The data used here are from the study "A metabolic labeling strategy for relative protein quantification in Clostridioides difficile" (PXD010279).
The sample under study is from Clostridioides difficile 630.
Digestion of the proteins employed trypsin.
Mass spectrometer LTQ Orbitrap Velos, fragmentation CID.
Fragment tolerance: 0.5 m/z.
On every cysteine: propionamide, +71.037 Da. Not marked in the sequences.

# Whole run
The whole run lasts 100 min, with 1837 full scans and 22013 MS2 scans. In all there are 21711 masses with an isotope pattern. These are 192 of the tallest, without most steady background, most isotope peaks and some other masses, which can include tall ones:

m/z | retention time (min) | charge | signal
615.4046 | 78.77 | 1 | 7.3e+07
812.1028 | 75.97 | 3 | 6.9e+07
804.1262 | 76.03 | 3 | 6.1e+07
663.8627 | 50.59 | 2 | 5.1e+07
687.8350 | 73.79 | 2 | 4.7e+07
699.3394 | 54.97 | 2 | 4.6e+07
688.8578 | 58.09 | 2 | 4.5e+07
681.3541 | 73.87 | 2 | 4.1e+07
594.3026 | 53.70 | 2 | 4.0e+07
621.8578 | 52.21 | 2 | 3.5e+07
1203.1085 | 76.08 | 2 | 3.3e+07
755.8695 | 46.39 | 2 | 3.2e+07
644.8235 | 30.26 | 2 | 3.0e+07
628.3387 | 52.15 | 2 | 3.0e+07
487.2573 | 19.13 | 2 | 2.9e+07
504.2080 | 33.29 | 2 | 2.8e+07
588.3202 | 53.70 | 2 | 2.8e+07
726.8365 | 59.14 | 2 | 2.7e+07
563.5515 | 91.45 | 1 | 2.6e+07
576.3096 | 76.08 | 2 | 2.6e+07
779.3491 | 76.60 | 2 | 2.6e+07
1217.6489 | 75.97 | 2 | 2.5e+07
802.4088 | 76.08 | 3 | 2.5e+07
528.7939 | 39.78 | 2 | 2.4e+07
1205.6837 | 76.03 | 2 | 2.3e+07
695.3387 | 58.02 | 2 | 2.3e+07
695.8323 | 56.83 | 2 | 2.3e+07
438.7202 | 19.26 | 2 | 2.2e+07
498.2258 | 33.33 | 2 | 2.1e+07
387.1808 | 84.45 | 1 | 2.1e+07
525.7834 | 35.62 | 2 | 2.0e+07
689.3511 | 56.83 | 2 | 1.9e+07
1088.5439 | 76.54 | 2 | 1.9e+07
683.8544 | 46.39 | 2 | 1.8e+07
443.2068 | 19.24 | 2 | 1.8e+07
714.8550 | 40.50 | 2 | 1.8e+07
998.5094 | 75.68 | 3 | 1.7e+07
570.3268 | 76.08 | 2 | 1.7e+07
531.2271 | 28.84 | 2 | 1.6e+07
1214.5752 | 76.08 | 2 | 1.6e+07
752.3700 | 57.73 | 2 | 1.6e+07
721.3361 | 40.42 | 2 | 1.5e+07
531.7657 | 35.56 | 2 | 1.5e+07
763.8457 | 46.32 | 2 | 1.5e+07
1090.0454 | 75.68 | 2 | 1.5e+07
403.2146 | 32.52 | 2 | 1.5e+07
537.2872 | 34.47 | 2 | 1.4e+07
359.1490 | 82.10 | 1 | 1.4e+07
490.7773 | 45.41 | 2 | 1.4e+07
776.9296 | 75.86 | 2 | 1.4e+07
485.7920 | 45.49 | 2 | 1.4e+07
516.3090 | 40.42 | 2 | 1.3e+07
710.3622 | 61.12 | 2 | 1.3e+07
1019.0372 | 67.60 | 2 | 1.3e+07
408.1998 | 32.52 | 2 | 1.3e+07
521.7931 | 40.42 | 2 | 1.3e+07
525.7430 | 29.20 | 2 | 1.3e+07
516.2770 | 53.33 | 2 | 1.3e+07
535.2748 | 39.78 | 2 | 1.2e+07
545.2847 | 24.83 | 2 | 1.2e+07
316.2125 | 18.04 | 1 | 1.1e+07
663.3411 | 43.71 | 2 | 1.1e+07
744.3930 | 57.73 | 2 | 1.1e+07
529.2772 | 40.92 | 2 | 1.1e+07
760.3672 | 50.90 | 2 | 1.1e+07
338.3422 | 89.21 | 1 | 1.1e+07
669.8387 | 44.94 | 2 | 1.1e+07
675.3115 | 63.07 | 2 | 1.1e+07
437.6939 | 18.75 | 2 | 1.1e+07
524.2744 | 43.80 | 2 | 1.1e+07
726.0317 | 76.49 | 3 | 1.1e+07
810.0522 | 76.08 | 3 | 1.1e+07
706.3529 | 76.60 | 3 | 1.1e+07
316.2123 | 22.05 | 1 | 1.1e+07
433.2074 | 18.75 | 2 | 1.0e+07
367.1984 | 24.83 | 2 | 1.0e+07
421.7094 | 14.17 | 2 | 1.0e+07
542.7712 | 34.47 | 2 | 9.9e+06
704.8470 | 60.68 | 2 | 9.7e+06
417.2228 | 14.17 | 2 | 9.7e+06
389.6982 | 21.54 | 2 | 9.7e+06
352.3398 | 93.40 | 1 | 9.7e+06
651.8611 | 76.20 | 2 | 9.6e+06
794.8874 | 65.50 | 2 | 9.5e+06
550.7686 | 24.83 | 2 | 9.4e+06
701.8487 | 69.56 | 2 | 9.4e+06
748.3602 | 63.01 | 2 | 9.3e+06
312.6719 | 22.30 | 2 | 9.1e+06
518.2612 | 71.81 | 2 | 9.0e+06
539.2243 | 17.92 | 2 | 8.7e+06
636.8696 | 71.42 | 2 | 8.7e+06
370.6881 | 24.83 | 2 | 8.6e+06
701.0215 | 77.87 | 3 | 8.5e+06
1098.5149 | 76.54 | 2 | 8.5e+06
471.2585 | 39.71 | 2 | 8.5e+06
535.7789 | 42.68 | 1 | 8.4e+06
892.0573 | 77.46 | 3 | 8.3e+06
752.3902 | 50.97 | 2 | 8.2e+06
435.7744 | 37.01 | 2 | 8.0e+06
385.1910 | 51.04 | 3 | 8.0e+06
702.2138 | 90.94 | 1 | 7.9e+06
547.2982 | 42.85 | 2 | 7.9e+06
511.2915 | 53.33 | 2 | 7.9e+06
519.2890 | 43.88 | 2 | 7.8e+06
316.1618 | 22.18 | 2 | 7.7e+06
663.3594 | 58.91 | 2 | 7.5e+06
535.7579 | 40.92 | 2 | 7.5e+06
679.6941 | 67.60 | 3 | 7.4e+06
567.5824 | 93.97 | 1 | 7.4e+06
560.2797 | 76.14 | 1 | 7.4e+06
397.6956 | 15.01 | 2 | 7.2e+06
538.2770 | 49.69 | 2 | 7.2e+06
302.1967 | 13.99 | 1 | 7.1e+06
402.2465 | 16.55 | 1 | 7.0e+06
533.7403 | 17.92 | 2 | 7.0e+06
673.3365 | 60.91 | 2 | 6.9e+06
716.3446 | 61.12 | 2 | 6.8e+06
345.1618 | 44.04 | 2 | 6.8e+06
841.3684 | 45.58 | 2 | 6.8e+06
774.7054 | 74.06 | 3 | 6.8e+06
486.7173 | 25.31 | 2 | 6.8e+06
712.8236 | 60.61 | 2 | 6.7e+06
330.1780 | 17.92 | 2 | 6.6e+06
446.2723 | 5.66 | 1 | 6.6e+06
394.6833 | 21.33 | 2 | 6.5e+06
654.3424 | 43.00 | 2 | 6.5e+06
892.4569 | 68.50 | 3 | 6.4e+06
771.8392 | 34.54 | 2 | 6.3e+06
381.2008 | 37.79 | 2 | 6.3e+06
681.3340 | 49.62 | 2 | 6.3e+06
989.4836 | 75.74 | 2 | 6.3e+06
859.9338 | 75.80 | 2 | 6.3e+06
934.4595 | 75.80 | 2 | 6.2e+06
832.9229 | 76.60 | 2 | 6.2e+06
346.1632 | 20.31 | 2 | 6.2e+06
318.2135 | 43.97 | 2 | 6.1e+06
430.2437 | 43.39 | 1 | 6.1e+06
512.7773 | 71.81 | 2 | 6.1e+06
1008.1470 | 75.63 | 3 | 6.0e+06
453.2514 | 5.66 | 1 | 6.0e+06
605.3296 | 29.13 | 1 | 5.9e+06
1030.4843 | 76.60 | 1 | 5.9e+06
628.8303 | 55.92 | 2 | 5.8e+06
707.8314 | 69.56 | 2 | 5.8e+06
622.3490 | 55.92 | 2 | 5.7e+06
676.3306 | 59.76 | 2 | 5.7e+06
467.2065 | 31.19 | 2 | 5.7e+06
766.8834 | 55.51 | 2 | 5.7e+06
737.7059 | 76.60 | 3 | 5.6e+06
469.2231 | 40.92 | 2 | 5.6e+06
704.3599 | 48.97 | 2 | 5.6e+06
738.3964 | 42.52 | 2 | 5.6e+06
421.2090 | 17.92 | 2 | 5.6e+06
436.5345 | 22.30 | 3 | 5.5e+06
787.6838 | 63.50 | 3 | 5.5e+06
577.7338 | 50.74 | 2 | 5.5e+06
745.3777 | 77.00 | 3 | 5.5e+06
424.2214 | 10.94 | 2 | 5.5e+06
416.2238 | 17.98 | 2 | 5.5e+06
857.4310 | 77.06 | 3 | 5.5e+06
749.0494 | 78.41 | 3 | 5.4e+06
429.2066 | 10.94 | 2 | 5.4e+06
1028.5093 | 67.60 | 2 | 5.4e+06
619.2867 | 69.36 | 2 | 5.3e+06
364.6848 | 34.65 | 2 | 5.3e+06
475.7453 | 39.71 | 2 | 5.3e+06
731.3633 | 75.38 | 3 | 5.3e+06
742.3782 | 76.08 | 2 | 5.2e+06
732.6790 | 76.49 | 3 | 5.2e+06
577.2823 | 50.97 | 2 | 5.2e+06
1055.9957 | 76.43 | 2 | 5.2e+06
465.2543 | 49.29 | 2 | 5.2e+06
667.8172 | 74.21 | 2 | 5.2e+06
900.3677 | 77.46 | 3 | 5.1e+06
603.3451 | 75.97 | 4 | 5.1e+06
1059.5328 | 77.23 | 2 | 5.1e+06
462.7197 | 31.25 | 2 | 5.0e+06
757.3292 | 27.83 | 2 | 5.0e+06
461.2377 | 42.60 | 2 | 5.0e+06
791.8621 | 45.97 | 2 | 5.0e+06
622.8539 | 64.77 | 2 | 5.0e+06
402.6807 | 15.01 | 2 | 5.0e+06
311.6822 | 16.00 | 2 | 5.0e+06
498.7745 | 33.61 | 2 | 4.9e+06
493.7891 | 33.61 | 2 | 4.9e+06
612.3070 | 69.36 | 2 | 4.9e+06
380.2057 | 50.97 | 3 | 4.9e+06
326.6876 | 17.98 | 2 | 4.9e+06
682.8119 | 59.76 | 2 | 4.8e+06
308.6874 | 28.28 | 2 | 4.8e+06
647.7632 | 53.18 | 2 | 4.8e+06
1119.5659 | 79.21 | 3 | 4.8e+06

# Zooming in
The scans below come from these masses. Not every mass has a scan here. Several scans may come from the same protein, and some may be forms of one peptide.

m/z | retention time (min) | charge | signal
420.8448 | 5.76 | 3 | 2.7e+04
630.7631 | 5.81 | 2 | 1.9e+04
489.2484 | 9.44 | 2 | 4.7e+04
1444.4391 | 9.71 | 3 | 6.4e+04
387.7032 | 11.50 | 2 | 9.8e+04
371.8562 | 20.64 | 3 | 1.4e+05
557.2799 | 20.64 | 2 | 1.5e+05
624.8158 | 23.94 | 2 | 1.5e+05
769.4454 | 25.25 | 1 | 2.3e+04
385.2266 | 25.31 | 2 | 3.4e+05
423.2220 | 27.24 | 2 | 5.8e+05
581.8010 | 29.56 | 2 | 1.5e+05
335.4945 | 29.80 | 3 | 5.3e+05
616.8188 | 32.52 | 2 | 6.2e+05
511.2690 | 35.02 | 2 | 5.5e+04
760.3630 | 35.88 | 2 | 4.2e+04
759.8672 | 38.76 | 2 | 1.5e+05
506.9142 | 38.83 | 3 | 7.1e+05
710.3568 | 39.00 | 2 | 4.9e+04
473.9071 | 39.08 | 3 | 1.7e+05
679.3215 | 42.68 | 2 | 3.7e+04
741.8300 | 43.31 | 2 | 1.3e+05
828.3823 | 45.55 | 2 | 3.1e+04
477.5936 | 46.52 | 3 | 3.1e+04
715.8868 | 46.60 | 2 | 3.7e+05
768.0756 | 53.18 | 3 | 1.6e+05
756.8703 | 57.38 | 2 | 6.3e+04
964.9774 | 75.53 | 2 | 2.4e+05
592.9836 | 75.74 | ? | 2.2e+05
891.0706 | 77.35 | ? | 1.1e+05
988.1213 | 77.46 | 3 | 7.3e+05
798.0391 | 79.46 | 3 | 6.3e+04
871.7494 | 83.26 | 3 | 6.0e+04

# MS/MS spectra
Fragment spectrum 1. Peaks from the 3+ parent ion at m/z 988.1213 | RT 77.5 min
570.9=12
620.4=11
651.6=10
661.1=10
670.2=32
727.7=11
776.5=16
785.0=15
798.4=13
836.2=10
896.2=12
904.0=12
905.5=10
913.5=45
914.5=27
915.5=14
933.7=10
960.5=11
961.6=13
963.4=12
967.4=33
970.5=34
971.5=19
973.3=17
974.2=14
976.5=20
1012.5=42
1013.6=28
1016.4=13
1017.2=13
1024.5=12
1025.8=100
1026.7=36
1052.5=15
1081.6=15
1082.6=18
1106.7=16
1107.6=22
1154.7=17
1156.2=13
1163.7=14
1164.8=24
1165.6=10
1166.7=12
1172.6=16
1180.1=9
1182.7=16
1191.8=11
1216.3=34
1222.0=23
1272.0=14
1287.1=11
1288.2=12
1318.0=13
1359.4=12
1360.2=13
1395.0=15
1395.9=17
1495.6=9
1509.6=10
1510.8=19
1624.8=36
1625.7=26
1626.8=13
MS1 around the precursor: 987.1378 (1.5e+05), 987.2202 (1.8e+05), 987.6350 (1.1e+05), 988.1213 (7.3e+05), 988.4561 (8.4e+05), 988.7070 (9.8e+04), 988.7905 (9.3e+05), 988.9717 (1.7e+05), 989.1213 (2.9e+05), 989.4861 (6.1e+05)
What each peak is: 651.6 = y5, 798.4 = y6 +F, 913.5 = y7 +D, 1012.5 = y8 +V, 570.9 = y9++ +Q, 670.2 = y11++ +PT, 727.7 = y12++ +D, 785.0 = y13++ +D, 620.4 = b5, 1166.7 = b10, 1509.6 = b13 +DLD, 1624.8 = b14 +D, 1025.8 = b18++, 967.4 = b17-H2O++, 914.5 = y7 isotope, 1013.6 = y8 isotope, 1625.7 = b14 isotope
Peptide candidates:
1. LLFFVNTTDDDLDDPTQVDFDM[Oxidation]IEK	0.90

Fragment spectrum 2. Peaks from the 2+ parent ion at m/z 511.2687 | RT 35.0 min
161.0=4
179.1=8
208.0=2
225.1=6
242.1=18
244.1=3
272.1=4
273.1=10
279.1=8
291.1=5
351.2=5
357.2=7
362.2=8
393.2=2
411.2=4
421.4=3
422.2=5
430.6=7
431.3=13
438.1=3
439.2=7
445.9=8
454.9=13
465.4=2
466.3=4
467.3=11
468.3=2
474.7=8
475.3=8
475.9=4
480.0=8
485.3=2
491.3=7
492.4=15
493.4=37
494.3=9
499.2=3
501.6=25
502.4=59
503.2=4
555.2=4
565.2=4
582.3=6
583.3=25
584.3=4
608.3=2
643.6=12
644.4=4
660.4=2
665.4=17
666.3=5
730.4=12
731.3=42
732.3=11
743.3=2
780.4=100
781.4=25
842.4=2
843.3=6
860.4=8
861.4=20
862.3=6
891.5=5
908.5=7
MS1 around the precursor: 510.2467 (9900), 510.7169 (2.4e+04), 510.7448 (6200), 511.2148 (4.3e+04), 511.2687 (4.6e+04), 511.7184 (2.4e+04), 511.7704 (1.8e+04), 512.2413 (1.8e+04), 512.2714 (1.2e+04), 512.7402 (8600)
What each peak is: 362.2 = y3 +SQK, 608.3 = y5 +VF, 665.4 = y6 +G, 780.4 = y7 +D, 908.5 = y8 +Q, 454.9 = y8++, 242.1 = b2 +IQ, 357.2 = b3 +D, 660.4 = b6 +GVF, 491.3 = y4-H2O, 891.5 = y8-NH3, 445.9 = y8-H2O++, 225.1 = b2-NH3, 730.4 = b7-NH3, 485.3 = a5, 502.4 = p-H2O++, 666.3 = y6 isotope, 781.4 = y7 isotope
Peptide candidates:
1. IQDGVFSQK	0.99

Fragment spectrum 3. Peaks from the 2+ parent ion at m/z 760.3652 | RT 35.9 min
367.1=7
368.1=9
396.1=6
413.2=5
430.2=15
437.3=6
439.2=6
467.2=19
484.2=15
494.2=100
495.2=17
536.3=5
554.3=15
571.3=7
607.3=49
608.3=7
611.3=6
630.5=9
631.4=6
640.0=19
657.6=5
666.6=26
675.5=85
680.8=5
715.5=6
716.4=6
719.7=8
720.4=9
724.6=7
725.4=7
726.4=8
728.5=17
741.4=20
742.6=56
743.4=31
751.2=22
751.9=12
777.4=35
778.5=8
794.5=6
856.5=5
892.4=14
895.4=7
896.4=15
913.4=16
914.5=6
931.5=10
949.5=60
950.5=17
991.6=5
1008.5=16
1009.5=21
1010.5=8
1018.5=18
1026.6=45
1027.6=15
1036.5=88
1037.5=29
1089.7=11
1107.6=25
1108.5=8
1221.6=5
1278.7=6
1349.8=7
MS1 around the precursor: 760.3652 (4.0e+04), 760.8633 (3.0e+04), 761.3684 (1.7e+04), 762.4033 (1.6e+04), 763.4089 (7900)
What each peak is: 437.3 = y3 +M[Oxidation]DR, 494.2 = y4 +G, 607.3 = y5 +I, 720.4 = y6 +L, 777.4 = y7 +G, 892.4 = y8 +D, 949.5 = y9 +G, 1036.5 = y10 +S, 1107.6 = y11 +A, 1221.6 = y12 +N, 1278.7 = y13 +G, 640.0 = y13++, 1349.8 = y14 +A, 675.5 = y14++, 413.2 = b5, 484.2 = b6 +A, 571.3 = b7 +S, 913.4 = b11, 1026.6 = b12 +I, 931.5 = y9-H2O, 1018.5 = y10-H2O, 396.1 = b5-NH3, 467.2 = b6-NH3, 554.3 = b7-NH3, 726.4 = b9-NH3, 895.4 = b11-H2O, 896.4 = b11-NH3, 1008.5 = b12-H2O, 1009.5 = b12-NH3, 751.2 = p-H2O++, 495.2 = y4 isotope, 608.3 = y5 isotope, 778.5 = y7 isotope, 914.5 = b11 isotope, 950.5 = y9 isotope, 1010.5 = b12-NH3 isotope, 1027.6 = b12 isotope, 1037.5 = y10 isotope, 1108.5 = y11 isotope
Peptide candidates:
1. AVAGNASGDGLIGM[Oxidation]DR	0.99

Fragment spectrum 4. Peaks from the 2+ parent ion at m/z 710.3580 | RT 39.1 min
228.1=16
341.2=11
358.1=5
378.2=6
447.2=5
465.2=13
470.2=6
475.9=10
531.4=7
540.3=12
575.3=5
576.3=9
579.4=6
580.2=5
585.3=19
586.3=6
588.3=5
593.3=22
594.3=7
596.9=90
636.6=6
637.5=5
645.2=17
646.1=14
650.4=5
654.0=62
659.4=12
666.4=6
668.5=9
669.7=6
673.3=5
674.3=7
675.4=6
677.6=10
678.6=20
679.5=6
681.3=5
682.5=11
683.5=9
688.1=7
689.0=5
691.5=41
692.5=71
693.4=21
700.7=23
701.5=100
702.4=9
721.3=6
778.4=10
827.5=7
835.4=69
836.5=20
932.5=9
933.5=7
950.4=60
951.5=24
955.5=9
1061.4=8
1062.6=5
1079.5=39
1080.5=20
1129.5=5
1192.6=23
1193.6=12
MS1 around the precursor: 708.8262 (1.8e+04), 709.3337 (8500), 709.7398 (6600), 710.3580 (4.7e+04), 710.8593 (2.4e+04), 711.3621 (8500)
What each peak is: 378.2 = y4, 465.2 = y5 +S, 593.3 = y6 +Q, 721.3 = y7 +K, 778.4 = y8 +G, 835.4 = y9 +G, 950.4 = y10 +D, 475.9 = y10++, 1079.5 = y11 +E, 540.3 = y11++, 1192.6 = y12 +L, 596.9 = y12++, 654.0 = y13++ +N, 228.1 = b2 +IN, 341.2 = b3 +L, 470.2 = b4 +E, 585.3 = b5 +D, 827.5 = b8 +GGK, 955.5 = b9 +Q, 1129.5 = b11 +SS, 447.2 = y5-H2O, 575.3 = y6-H2O, 576.3 = y6-NH3, 932.5 = y10-H2O, 1061.4 = y11-H2O, 681.3 = b7-H2O, 701.5 = p-H2O++, 586.3 = b5 isotope, 594.3 = y6 isotope, 836.5 = y9 isotope, 951.5 = y10 isotope, 1080.5 = y11 isotope, 1193.6 = y12 isotope
Peptide candidates:
1. INLEDGGKQSSGSK	0.99

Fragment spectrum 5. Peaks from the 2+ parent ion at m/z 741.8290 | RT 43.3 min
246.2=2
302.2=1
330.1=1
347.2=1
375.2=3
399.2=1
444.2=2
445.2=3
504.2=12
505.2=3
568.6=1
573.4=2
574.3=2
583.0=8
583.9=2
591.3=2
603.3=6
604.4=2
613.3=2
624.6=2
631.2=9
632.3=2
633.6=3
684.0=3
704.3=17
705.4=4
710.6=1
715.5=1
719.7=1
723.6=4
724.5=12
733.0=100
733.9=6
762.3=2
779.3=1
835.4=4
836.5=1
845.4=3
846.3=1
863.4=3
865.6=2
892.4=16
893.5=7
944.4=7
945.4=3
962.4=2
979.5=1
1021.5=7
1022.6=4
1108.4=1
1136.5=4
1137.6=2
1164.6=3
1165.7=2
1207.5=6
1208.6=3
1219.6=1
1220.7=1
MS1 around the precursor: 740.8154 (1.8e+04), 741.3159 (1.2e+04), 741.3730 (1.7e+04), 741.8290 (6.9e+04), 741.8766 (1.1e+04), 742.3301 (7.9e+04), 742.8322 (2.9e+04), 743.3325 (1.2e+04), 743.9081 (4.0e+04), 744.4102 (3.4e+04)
What each peak is: 246.2 = y2 +AR, 375.2 = y3 +E, 504.2 = y4 +E, 603.3 = y5 +V, 704.3 = y6 +T, 835.4 = y7 +M, 892.4 = y8 +G, 1021.5 = y9 +E, 1136.5 = y10 +D, 1207.5 = y11 +A, 591.3 = b5, 779.3 = b7 +GM, 444.2 = b4-H2O, 445.2 = b4-NH3, 631.2 = b6-NH3, 762.3 = b7-NH3, 863.4 = b8-NH3, 733.0 = p-H2O++, 505.2 = y4 isotope, 632.3 = b6-NH3 isotope, 705.4 = y6 isotope, 836.5 = y7 isotope, 893.5 = y8 isotope, 1022.6 = y9 isotope, 1137.6 = y10 isotope, 1208.6 = y11 isotope
Peptide candidates:
1. QFADEGMTVEEAR	0.99

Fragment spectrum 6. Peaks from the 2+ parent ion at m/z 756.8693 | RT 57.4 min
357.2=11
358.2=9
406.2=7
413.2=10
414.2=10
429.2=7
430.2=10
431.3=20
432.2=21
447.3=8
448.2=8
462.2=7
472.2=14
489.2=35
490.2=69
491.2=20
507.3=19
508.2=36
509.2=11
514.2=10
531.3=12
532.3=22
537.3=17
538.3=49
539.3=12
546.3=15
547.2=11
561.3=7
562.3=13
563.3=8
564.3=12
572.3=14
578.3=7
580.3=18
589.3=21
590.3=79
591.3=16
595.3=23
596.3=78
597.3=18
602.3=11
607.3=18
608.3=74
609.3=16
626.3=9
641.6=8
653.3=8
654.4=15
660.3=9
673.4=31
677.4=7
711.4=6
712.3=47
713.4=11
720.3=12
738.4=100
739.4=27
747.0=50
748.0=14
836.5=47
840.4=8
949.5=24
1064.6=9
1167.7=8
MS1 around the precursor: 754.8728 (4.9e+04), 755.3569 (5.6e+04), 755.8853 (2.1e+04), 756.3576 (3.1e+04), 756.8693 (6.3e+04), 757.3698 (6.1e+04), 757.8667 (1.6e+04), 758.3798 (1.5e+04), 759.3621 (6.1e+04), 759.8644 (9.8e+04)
What each peak is: 602.3 = y5, 673.4 = y6 +A, 836.5 = y7 +Y, 949.5 = y8 +L, 1064.6 = y9 +D, 590.3 = y10++ +N, 564.3 = b5, 677.4 = b6 +L, 840.4 = b7 +Y, 431.3 = b4-H2O, 432.2 = b4-NH3, 546.3 = b5-H2O, 660.3 = b6-NH3
Peptide candidates:
1. YGNNDLYADNILK	0.99

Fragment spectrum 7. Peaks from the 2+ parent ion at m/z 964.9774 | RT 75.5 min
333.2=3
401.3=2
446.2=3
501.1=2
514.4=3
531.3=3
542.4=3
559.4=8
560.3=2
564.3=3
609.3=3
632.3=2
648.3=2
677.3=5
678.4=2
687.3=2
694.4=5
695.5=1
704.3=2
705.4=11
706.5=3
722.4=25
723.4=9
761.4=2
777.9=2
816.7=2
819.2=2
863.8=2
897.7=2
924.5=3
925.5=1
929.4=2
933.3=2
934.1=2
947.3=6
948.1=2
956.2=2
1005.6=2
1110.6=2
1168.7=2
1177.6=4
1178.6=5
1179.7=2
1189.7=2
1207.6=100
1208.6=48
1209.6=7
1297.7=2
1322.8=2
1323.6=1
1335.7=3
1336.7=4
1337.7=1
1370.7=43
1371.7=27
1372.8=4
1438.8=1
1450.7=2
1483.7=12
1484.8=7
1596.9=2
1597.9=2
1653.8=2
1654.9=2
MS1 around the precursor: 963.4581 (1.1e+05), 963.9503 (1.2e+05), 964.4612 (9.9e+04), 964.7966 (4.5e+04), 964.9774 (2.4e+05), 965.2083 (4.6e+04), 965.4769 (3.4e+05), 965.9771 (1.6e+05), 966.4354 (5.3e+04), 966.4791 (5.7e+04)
What each peak is: 632.3 = y5, 761.4 = y6 +E, 924.5 = y7 +Y, 1207.6 = y9 +PW, 1370.7 = y10 +Y, 1483.7 = y11 +L, 333.2 = b3 +FGQ, 446.2 = b4 +I, 559.4 = b5 +L, 722.4 = b6 +Y, 1297.7 = b10, 542.4 = b5-NH3, 705.4 = b6-NH3, 531.3 = a5, 694.4 = a6, 956.2 = p-H2O++, 560.3 = b5 isotope, 706.5 = b6-NH3 isotope, 723.4 = b6 isotope, 925.5 = y7 isotope, 1208.6 = y9 isotope, 1371.7 = y10 isotope, 1484.8 = y11 isotope
Peptide candidates:
1. FGQILYPWYEQDIEK	0.99

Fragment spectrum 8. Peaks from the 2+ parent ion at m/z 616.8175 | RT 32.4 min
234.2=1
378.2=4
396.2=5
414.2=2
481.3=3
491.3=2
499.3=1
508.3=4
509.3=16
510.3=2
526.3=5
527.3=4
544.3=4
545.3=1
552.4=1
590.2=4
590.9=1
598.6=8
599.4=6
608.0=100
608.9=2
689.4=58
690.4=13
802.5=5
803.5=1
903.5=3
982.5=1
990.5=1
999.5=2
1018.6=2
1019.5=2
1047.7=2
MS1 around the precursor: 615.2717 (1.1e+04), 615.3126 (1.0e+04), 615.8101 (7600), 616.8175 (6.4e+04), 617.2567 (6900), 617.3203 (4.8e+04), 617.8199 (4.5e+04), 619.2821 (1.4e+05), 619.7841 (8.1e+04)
What each peak is: 234.2 = y2 +SK, 689.4 = y6, 802.5 = y7 +I, 903.5 = y8 +T, 544.3 = b6, 999.5 = b10, 526.3 = b6-H2O, 608.0 = p-H2O++, 545.3 = b6 isotope, 690.4 = y6 isotope, 803.5 = y7 isotope
Peptide candidates:
1. QGGSTIPMQVSK	0.99

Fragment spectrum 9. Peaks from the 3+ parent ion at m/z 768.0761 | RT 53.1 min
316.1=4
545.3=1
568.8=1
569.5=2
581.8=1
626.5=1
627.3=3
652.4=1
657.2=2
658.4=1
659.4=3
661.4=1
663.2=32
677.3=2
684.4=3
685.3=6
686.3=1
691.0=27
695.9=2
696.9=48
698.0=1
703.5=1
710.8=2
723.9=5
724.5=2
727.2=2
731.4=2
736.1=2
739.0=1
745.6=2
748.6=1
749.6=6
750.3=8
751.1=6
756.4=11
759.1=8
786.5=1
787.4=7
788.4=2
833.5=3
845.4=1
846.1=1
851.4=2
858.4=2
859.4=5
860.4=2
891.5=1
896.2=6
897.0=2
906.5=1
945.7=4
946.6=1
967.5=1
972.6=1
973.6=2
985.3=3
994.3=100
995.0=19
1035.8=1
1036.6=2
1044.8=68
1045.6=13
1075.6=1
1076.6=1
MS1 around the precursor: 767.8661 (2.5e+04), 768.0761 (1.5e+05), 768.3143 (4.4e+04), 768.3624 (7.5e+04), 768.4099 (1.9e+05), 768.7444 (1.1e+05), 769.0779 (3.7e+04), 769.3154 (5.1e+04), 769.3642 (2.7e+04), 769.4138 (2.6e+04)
What each peak is: 745.6 = y13++, 896.2 = y16++ +TEA, 945.7 = y17++ +V, 994.3 = y18++ +P, 663.2 = y18+++, 1044.8 = y19++ +T, 696.9 = y19+++, 316.1 = b3 +DVT, 749.6 = b14++, 787.4 = y7-H2O, 788.4 = y7-H2O isotope
Peptide candidates:
1. DVTPVTEAVLDKQTNQTTTIK	0.99

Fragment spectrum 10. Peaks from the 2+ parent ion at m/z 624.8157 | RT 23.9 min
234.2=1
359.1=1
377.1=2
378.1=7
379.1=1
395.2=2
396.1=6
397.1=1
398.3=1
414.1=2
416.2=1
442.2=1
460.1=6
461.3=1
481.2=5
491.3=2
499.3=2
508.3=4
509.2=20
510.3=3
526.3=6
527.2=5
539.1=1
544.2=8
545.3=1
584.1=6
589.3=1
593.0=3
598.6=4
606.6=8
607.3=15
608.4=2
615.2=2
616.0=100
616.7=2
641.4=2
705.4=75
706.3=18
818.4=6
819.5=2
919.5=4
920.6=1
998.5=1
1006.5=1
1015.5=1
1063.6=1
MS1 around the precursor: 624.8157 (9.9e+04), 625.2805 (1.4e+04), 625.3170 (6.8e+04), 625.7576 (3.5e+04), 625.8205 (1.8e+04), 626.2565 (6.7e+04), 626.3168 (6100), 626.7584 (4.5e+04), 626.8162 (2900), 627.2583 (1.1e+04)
Relative to scan 8, this peptide measures about 16.00 Da heavier. The peaks in common include scan 8's b6 and y2. Moved by the same mass: that scan's b10 to 1015.5, y6 to 705.4, y7 to 818.4, y8 to 919.5.
What each peak is: 234.2 = y2 +SK, 705.4 = y6, 818.4 = y7 +I, 919.5 = y8 +T, 544.2 = b6, 1015.5 = b10, 526.3 = b6-H2O, 616.0 = p-H2O++, 545.3 = b6 isotope, 706.3 = y6 isotope, 819.5 = y7 isotope, 920.6 = y8 isotope
Peptide candidates:
1. QGGSTIPM[Oxidation]QVSK	0.99

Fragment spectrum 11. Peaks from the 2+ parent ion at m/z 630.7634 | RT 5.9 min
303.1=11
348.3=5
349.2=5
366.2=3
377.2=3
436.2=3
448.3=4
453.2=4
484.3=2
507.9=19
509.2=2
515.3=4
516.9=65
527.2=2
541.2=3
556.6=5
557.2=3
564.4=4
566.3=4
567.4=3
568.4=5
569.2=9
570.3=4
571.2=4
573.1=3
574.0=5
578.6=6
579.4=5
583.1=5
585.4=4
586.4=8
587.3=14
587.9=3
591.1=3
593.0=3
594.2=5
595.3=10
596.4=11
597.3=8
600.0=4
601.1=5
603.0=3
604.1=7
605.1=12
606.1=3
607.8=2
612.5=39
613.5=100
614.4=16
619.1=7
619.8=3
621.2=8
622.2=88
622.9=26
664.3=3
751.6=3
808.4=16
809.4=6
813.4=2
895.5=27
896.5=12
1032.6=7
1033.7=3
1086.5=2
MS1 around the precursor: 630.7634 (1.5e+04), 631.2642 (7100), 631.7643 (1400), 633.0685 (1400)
What each peak is: 377.2 = y3 +SDR, 448.3 = y4 +A, 664.3 = y6 +SE, 751.6 = y7 +S, 808.4 = y8 +G, 895.5 = y9 +S, 1032.6 = y10 +H, 516.9 = y10++, 366.2 = b3 +NNH, 453.2 = b4 +S, 813.4 = b8, 1086.5 = b11 +ASD, 507.9 = y10-H2O++, 348.3 = b3-H2O, 436.2 = b4-NH3, 569.2 = a6, 622.2 = p-H2O++, 809.4 = y8 isotope, 896.5 = y9 isotope, 1033.7 = y10 isotope
Peptide candidates:
1. NNHSGSSEASDR	0.99

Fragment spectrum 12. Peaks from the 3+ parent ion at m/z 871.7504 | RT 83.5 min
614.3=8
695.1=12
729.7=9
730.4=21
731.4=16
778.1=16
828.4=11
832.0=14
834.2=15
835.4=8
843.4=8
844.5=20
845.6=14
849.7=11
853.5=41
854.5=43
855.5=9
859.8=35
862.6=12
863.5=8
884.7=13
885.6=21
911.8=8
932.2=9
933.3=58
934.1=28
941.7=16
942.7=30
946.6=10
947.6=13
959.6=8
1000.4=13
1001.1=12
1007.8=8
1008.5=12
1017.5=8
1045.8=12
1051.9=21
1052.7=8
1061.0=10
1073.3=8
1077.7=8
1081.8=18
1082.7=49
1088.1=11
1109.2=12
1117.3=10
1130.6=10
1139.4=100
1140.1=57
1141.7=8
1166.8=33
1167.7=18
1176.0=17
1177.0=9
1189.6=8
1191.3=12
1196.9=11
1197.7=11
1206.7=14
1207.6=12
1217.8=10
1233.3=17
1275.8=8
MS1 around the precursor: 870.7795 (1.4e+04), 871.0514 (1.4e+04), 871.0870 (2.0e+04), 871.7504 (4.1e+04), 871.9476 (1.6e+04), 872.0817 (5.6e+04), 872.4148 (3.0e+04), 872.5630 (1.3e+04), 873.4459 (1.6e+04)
What each peak is: nothing assigned
Peptide candidates: unidentified

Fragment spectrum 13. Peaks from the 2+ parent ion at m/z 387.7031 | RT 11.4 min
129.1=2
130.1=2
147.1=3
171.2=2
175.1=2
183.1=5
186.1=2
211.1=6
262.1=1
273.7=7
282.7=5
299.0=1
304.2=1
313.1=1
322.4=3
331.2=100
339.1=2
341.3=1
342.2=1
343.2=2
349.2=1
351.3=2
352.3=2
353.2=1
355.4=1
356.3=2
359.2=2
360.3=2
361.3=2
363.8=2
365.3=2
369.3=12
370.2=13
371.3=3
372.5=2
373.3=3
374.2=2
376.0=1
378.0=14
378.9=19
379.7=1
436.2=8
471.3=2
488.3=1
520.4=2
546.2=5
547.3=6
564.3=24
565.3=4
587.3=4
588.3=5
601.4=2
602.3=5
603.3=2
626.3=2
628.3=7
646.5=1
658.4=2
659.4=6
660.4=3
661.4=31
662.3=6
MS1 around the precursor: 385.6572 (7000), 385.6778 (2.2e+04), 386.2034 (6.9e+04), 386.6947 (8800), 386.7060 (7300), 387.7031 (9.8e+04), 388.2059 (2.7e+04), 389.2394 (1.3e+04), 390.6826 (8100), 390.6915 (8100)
What each peak is: 147.1 = y1 +K, 436.2 = y4 +SSD, 564.3 = y5 +Q, 282.7 = y5++, 661.4 = y6 +P, 331.2 = y6++, 211.1 = b2 +LP, 628.3 = b6, 129.1 = y1-H2O, 546.2 = y5-H2O, 547.3 = y5-NH3, 183.1 = a2, 378.9 = p-H2O++, 565.3 = y5 isotope, 662.3 = y6 isotope
Peptide candidates:
1. LPQSSDK	0.95

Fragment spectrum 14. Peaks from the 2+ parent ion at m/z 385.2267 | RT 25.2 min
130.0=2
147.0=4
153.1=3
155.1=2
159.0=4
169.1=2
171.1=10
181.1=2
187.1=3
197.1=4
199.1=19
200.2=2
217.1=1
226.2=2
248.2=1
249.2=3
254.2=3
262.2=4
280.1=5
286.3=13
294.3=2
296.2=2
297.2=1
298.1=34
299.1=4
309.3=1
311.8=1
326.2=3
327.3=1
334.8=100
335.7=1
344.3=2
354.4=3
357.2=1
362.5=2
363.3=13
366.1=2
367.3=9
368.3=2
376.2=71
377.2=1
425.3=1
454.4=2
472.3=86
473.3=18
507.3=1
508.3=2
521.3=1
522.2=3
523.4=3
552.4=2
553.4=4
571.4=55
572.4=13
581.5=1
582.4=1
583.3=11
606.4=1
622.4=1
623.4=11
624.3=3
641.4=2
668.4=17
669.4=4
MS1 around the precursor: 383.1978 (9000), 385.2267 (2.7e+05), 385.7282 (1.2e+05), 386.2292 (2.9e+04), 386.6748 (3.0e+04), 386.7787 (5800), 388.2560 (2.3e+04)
What each peak is: 147.0 = y1 +K, 262.2 = y2 +D, 472.3 = y4 +PL, 571.4 = y5 +V, 286.3 = y5++, 668.4 = y6 +P, 334.8 = y6++, 199.1 = b2 +TP, 298.1 = b3 +V, 623.4 = b6 +PLD, 130.0 = y1-NH3, 454.4 = y4-H2O, 553.4 = y5-H2O, 181.1 = b2-H2O, 280.1 = b3-H2O, 171.1 = a2, 367.3 = a4, 376.2 = p-H2O++, 473.3 = y4 isotope, 572.4 = y5 isotope, 624.3 = b6 isotope, 669.4 = y6 isotope
Peptide candidates:
1. TPVPLDK	0.99

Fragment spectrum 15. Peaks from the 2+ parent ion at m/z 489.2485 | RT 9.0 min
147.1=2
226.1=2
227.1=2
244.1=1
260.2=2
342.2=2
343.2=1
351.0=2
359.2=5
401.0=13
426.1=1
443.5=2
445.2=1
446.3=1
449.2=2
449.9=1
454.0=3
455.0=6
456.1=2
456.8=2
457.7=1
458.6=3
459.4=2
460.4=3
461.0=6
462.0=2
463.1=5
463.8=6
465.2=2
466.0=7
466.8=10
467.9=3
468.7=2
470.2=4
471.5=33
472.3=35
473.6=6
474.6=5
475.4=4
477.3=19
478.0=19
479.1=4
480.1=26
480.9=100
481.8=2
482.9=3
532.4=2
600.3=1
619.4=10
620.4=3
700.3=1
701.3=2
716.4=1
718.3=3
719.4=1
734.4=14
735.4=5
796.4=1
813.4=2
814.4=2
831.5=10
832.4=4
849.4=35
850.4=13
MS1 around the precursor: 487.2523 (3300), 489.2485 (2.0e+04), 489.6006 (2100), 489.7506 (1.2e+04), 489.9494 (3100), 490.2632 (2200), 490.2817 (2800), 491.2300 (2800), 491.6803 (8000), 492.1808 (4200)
What each peak is: 260.2 = y2 +IK, 619.4 = y6, 734.4 = y7 +D, 849.4 = y8 +D, 359.2 = b3 +KDD, 718.3 = b7, 831.5 = b8 +I, 701.3 = b7-NH3, 813.4 = b8-H2O, 814.4 = b8-NH3, 480.1 = p-H2O++, 620.4 = y6 isotope, 719.4 = b7 isotope, 735.4 = y7 isotope, 850.4 = y8 isotope
Peptide candidates:
1. KDDSGNTIK	0.99

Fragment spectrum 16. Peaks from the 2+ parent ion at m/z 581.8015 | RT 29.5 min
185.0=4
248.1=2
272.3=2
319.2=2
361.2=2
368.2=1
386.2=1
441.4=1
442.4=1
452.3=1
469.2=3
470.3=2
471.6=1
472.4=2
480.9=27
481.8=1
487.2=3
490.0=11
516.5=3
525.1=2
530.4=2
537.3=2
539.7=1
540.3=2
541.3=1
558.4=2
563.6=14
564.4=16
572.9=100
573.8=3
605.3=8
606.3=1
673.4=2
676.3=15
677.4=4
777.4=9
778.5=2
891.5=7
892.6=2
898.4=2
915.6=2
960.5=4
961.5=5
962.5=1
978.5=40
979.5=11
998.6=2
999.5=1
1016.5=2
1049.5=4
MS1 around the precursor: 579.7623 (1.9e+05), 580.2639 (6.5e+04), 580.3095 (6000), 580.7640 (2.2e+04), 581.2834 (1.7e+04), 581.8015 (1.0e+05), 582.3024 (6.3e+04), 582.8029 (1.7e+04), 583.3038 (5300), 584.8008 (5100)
What each peak is: 605.3 = y5, 676.3 = y6 +A, 777.4 = y7 +T, 891.5 = y8 +N, 978.5 = y9 +S, 490.0 = y9++, 1049.5 = y10 +A, 185.0 = b2 +LA, 487.2 = b5 +SNT, 915.6 = b9, 1016.5 = b10 +T, 960.5 = y9-H2O, 961.5 = y9-NH3, 480.9 = y9-H2O++, 469.2 = b5-H2O, 572.9 = p-H2O++, 606.3 = y5 isotope, 677.4 = y6 isotope, 778.5 = y7 isotope, 892.6 = y8 isotope, 962.5 = y9-NH3 isotope, 979.5 = y9 isotope
Peptide candidates:
1. LASNTADELTK	0.99

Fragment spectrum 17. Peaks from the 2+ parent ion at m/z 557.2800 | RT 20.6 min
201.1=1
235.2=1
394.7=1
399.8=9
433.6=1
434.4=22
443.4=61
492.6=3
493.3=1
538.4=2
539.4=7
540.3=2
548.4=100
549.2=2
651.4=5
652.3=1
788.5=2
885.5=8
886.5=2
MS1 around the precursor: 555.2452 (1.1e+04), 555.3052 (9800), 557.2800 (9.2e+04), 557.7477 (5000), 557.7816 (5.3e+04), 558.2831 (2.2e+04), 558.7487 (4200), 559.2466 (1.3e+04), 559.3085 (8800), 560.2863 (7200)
What each peak is: 651.4 = y7, 885.5 = y9 +PH, 443.4 = y9++, 492.6 = y10++ +V, 434.4 = y9-H2O++, 548.4 = p-H2O++, 652.3 = y7 isotope, 886.5 = y9 isotope
Peptide candidates:
1. EVPHGSTSTAK	0.90

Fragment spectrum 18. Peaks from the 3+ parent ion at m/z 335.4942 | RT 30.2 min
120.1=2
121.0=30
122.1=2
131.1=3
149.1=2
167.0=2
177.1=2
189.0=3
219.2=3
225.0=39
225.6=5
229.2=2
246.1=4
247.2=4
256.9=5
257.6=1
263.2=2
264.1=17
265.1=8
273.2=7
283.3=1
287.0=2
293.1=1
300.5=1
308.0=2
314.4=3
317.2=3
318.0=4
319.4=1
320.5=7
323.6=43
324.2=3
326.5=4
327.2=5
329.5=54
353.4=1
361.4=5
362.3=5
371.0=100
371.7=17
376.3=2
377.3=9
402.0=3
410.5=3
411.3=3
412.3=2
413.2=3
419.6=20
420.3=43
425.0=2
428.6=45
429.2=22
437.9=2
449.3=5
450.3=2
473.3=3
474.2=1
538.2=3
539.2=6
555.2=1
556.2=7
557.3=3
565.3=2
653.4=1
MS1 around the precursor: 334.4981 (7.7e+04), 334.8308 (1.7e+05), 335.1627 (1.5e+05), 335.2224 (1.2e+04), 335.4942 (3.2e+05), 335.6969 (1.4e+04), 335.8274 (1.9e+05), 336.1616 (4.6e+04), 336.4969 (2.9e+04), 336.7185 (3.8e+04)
What each peak is: nothing assigned
Peptide candidates: none found

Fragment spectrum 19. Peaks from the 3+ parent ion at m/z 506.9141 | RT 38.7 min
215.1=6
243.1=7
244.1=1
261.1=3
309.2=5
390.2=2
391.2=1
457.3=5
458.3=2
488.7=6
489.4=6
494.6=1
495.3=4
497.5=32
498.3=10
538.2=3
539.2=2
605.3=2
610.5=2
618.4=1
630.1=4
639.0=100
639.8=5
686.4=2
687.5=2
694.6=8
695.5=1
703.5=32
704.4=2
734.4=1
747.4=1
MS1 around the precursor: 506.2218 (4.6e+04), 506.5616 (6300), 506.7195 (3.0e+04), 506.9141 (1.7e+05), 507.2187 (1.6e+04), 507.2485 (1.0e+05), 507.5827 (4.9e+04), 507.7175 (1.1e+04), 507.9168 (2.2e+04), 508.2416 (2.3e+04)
What each peak is: 261.1 = y2 +NK, 390.2 = y3 +E, 488.7 = y8++, 639.0 = y11++ +GNE, 703.5 = y12++ +E, 215.1 = a2
Peptide candidates:
1. LEGNETKEDLENK	0.99

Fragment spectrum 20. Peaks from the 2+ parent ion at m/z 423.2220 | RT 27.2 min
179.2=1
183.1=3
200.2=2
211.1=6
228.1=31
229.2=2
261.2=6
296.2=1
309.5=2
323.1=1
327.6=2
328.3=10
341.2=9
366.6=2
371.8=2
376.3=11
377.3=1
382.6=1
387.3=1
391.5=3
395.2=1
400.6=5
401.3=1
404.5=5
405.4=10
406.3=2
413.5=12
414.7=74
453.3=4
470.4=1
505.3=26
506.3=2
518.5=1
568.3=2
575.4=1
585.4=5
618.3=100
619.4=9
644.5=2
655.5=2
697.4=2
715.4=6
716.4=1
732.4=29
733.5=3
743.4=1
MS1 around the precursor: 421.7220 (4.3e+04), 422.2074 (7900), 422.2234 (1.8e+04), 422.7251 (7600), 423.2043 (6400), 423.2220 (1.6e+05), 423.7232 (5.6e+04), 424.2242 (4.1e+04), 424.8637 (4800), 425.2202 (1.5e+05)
Relative to scan 4, the neutral mass is about 574.27 Da lighter. Recurring here: scan 4's b2, b3 and b5. Moved by the same mass: scan 4's y9 to 261.2 (y3 here), y10 to 376.3 (y4 here), y11 to 505.3 (y5 here), y12 to 618.3 (y6 here).
What each peak is: 261.2 = y3 +GGK, 376.3 = y4 +D, 505.3 = y5 +E, 618.3 = y6 +L, 732.4 = y7 +N, 228.1 = b2 +IN, 341.2 = b3 +L, 585.4 = b5 +ED, 715.4 = y7-NH3, 211.1 = b2-NH3, 453.3 = b4-NH3, 200.2 = a2, 377.3 = y4 isotope, 506.3 = y5 isotope, 619.4 = y6 isotope, 716.4 = y7-NH3 isotope, 733.5 = y7 isotope
Peptide candidates:
1. INLEDGGK	0.99

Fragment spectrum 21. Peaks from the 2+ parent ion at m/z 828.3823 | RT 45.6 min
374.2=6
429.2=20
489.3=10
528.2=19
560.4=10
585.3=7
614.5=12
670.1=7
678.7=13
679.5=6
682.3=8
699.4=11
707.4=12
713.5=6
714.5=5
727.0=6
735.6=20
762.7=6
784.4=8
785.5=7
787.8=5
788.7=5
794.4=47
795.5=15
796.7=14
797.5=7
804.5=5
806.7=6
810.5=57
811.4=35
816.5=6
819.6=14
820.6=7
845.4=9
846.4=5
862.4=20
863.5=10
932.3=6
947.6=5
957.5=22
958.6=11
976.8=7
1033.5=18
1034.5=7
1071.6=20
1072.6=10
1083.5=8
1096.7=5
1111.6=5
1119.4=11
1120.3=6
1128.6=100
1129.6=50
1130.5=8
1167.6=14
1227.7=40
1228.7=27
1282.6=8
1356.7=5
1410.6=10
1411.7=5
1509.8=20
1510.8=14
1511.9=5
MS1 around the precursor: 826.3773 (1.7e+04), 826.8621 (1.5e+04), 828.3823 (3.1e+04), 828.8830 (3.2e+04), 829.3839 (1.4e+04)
What each peak is: 374.2 = y3 +QVK, 489.3 = y4 +D, 560.4 = y5 +A, 707.4 = y6 +M[Oxidation], 794.4 = y7 +S, 957.5 = y8 +Y, 1071.6 = y9 +N, 1128.6 = y10 +G, 1227.7 = y11 +V, 614.5 = y11++, 1356.7 = y12 +E, 735.6 = y13++ +L, 429.2 = b4, 528.2 = b5 +V, 585.3 = b6 +G, 699.4 = b7 +N, 862.4 = b8 +Y, 1096.7 = b10 +SM[Oxidation], 1167.6 = b11 +A, 1282.6 = b12 +D, 1410.6 = b13 +Q, 1509.8 = b14 +V, 1111.6 = y10-NH3, 682.3 = b7-NH3, 845.4 = b8-NH3, 819.6 = p-H2O++, 795.5 = y7 isotope, 846.4 = b8-NH3 isotope, 863.5 = b8 isotope, 958.6 = y8 isotope, 1072.6 = y9 isotope, 1129.6 = y10 isotope, 1228.7 = y11 isotope, 1411.7 = b13 isotope, 1510.8 = b14 isotope
Peptide candidates:
1. DALEVGNYSM[Oxidation]ADQVK	0.99

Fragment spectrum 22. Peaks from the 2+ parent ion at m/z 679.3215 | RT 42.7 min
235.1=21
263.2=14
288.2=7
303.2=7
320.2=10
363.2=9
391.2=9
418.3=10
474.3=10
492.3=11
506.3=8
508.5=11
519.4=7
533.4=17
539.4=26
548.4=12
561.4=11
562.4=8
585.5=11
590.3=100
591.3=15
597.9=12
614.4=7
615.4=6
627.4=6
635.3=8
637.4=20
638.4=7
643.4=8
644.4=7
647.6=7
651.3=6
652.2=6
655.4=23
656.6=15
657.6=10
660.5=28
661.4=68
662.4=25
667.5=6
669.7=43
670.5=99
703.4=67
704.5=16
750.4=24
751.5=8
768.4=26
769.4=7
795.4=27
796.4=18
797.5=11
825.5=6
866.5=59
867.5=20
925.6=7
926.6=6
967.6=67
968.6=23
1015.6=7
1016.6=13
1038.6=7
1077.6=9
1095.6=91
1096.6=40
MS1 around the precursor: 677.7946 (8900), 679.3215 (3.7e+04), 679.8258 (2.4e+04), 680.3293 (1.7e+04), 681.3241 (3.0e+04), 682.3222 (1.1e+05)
What each peak is: 303.2 = y3 +AGR, 418.3 = y4 +D, 533.4 = y5 +D, 590.3 = y6 +G, 703.4 = y7 +I, 866.5 = y8 +Y, 967.6 = y9 +T, 1038.6 = y10 +A, 1095.6 = y11 +G, 548.4 = y11++, 597.9 = y12++ +V, 263.2 = b2 +YV, 320.2 = b3 +G, 391.2 = b4 +A, 492.3 = b5 +T, 655.4 = b6 +Y, 768.4 = b7 +I, 825.5 = b8 +G, 474.3 = b5-H2O, 637.4 = b6-H2O, 750.4 = b7-H2O, 363.2 = a4, 627.4 = a6, 670.5 = p-H2O++, 591.3 = y6 isotope, 704.5 = y7 isotope, 751.5 = b7-H2O isotope, 769.4 = b7 isotope, 867.5 = y8 isotope, 968.6 = y9 isotope, 1096.6 = y11 isotope
Peptide candidates:
1. YVGATYIGDDAGR	0.99

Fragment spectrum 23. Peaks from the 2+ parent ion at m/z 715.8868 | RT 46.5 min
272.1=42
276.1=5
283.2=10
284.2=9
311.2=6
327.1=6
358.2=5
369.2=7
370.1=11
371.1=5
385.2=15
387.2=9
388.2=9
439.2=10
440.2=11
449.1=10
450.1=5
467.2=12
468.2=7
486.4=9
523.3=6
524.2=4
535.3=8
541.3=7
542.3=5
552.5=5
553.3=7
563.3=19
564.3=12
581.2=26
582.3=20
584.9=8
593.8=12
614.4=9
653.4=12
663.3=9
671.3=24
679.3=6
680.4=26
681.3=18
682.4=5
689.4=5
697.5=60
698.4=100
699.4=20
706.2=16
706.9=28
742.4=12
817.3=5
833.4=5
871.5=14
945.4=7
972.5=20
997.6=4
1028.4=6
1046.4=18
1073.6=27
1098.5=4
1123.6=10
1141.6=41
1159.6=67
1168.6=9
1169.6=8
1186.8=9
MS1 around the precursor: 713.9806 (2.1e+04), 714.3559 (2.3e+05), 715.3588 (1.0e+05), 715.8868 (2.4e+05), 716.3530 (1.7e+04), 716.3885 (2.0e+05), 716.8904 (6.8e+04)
What each peak is: 272.1 = y2 +PR, 385.2 = y3 +I, 486.4 = y4 +T, 614.4 = y5 +Q, 742.4 = y6 +Q, 871.5 = y7 +E, 972.5 = y8 +T, 1073.6 = y9 +T, 1186.8 = y10 +L, 593.8 = y10++, 358.2 = b3 +MLL, 689.4 = b6 +TTE, 817.3 = b7 +Q, 945.4 = b8 +Q, 1046.4 = b9 +T, 1159.6 = b10 +I, 1168.6 = y10-H2O, 584.9 = y10-H2O++, 671.3 = b6-H2O, 1028.4 = b9-H2O, 1141.6 = b10-H2O, 706.9 = p-H2O++
Peptide candidates:
1. MLLTTEQQTIPR	0.99

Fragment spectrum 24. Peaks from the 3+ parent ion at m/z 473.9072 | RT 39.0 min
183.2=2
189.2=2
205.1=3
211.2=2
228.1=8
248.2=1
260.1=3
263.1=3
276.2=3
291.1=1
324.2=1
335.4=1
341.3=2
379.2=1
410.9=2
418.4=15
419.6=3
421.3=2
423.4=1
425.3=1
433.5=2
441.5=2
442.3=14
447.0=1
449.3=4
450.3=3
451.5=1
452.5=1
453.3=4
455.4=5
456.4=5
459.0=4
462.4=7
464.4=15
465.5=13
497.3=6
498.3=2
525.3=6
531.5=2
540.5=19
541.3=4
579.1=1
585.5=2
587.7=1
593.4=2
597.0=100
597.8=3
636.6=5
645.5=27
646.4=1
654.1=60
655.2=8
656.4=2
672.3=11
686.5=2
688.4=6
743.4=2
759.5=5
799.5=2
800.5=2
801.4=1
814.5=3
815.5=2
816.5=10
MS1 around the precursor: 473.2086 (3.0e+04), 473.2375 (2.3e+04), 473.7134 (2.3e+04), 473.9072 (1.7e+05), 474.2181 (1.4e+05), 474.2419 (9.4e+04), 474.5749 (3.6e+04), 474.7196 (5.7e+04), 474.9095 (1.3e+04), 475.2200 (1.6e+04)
The same neutral mass as scan 4, in a different charge state and at about the same time. Shared peaks include scan 4's b2, y6, y11++, y12++ and y13++.
What each peak is: 593.4 = y6, 418.4 = y9++ +GGK, 540.5 = y11++ +ED, 597.0 = y12++ +L, 654.1 = y13++ +N, 228.1 = b2 +IN, 453.3 = b4-NH3, 442.3 = a4
Peptide candidates:
1. INLEDGGKQSSGSK	0.99

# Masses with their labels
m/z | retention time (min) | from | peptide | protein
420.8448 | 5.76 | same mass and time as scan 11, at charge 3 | NNHSGSSEASDR | Penicillin-binding protein 1A (Q189X7)
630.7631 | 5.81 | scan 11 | NNHSGSSEASDR | Penicillin-binding protein 1A (Q189X7)
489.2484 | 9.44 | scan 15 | KDDSGNTIK | Penicillin-binding protein 1A (Q189X7)
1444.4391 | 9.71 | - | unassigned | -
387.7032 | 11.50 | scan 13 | LPQSSDK | Penicillin-binding protein 1A (Q189X7)
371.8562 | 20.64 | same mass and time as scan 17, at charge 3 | EVPHGSTSTAK | Penicillin-binding protein 1A (Q189X7)
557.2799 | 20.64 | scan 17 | EVPHGSTSTAK | Penicillin-binding protein 1A (Q189X7)
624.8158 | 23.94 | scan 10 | QGGSTIPM[Oxidation]QVSK | Penicillin-binding protein 1A (Q189X7)
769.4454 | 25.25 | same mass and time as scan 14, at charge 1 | TPVPLDK | Penicillin-binding protein 1A (Q189X7)
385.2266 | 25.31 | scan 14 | TPVPLDK | Penicillin-binding protein 1A (Q189X7)
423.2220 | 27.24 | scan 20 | INLEDGGK | Penicillin-binding protein 1A (Q189X7)
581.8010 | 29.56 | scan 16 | LASNTADELTK | hpdB
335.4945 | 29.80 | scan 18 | unassigned | -
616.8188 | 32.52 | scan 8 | QGGSTIPMQVSK | Penicillin-binding protein 1A (Q189X7)
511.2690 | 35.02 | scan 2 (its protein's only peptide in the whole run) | IQDGVFSQK | PTS system, glucose-like IIA component (Q184L4) (rests on one peptide)
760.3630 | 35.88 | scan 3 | AVAGNASGDGLIGM[Oxidation]DR | hpdB
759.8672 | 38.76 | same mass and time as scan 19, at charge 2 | LEGNETKEDLENK | Penicillin-binding protein 1A (Q189X7)
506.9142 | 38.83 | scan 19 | LEGNETKEDLENK | Penicillin-binding protein 1A (Q189X7)
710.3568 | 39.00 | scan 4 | INLEDGGKQSSGSK | Penicillin-binding protein 1A (Q189X7)
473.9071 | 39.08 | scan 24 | INLEDGGKQSSGSK | Penicillin-binding protein 1A (Q189X7)
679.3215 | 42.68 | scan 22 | YVGATYIGDDAGR | Penicillin-binding protein 1A (Q189X7)
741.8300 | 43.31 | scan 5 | QFADEGMTVEEAR | hpdB
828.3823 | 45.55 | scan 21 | DALEVGNYSM[Oxidation]ADQVK | hpdB
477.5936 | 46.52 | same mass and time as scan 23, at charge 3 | MLLTTEQQTIPR | Penicillin-binding protein 1A (Q189X7)
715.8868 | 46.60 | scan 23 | MLLTTEQQTIPR | Penicillin-binding protein 1A (Q189X7)
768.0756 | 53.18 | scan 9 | DVTPVTEAVLDKQTNQTTTIK | Penicillin-binding protein 1A (Q189X7)
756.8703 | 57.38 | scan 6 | YGNNDLYADNILK | hpdB
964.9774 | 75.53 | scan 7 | FGQILYPWYEQDIEK | hpdB
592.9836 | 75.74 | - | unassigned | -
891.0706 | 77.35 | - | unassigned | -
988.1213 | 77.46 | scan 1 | LLFFVNTTDDDLDDPTQVDFDM[Oxidation]IEK | Penicillin-binding protein 1A (Q189X7)
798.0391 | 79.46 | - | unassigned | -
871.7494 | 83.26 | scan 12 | unassigned | -

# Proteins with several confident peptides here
- Scans 1, 4, 8, 9, 10, 11, 13, 14, 15, 17, 19, 20, 22, 23 and 24: 13 peptides of Penicillin-binding protein 1A (CD630_07810, Q189X7). These scans cover residues 81-101, 118-124, 165-188, 266-303, 368-374, 583-594, 708-729, 732-742 and 771-784 of its 897 residues.
- Scans 3, 5, 6, 7, 16 and 21: 6 peptides of 4-hydroxyphenylacetate decarboxylase glycyl radical subunit (hpdB, Q18CP5). These scans cover residues 135-145, 253-268, 355-369, 488-500, 682-696 and 716-728 of its 902 residues.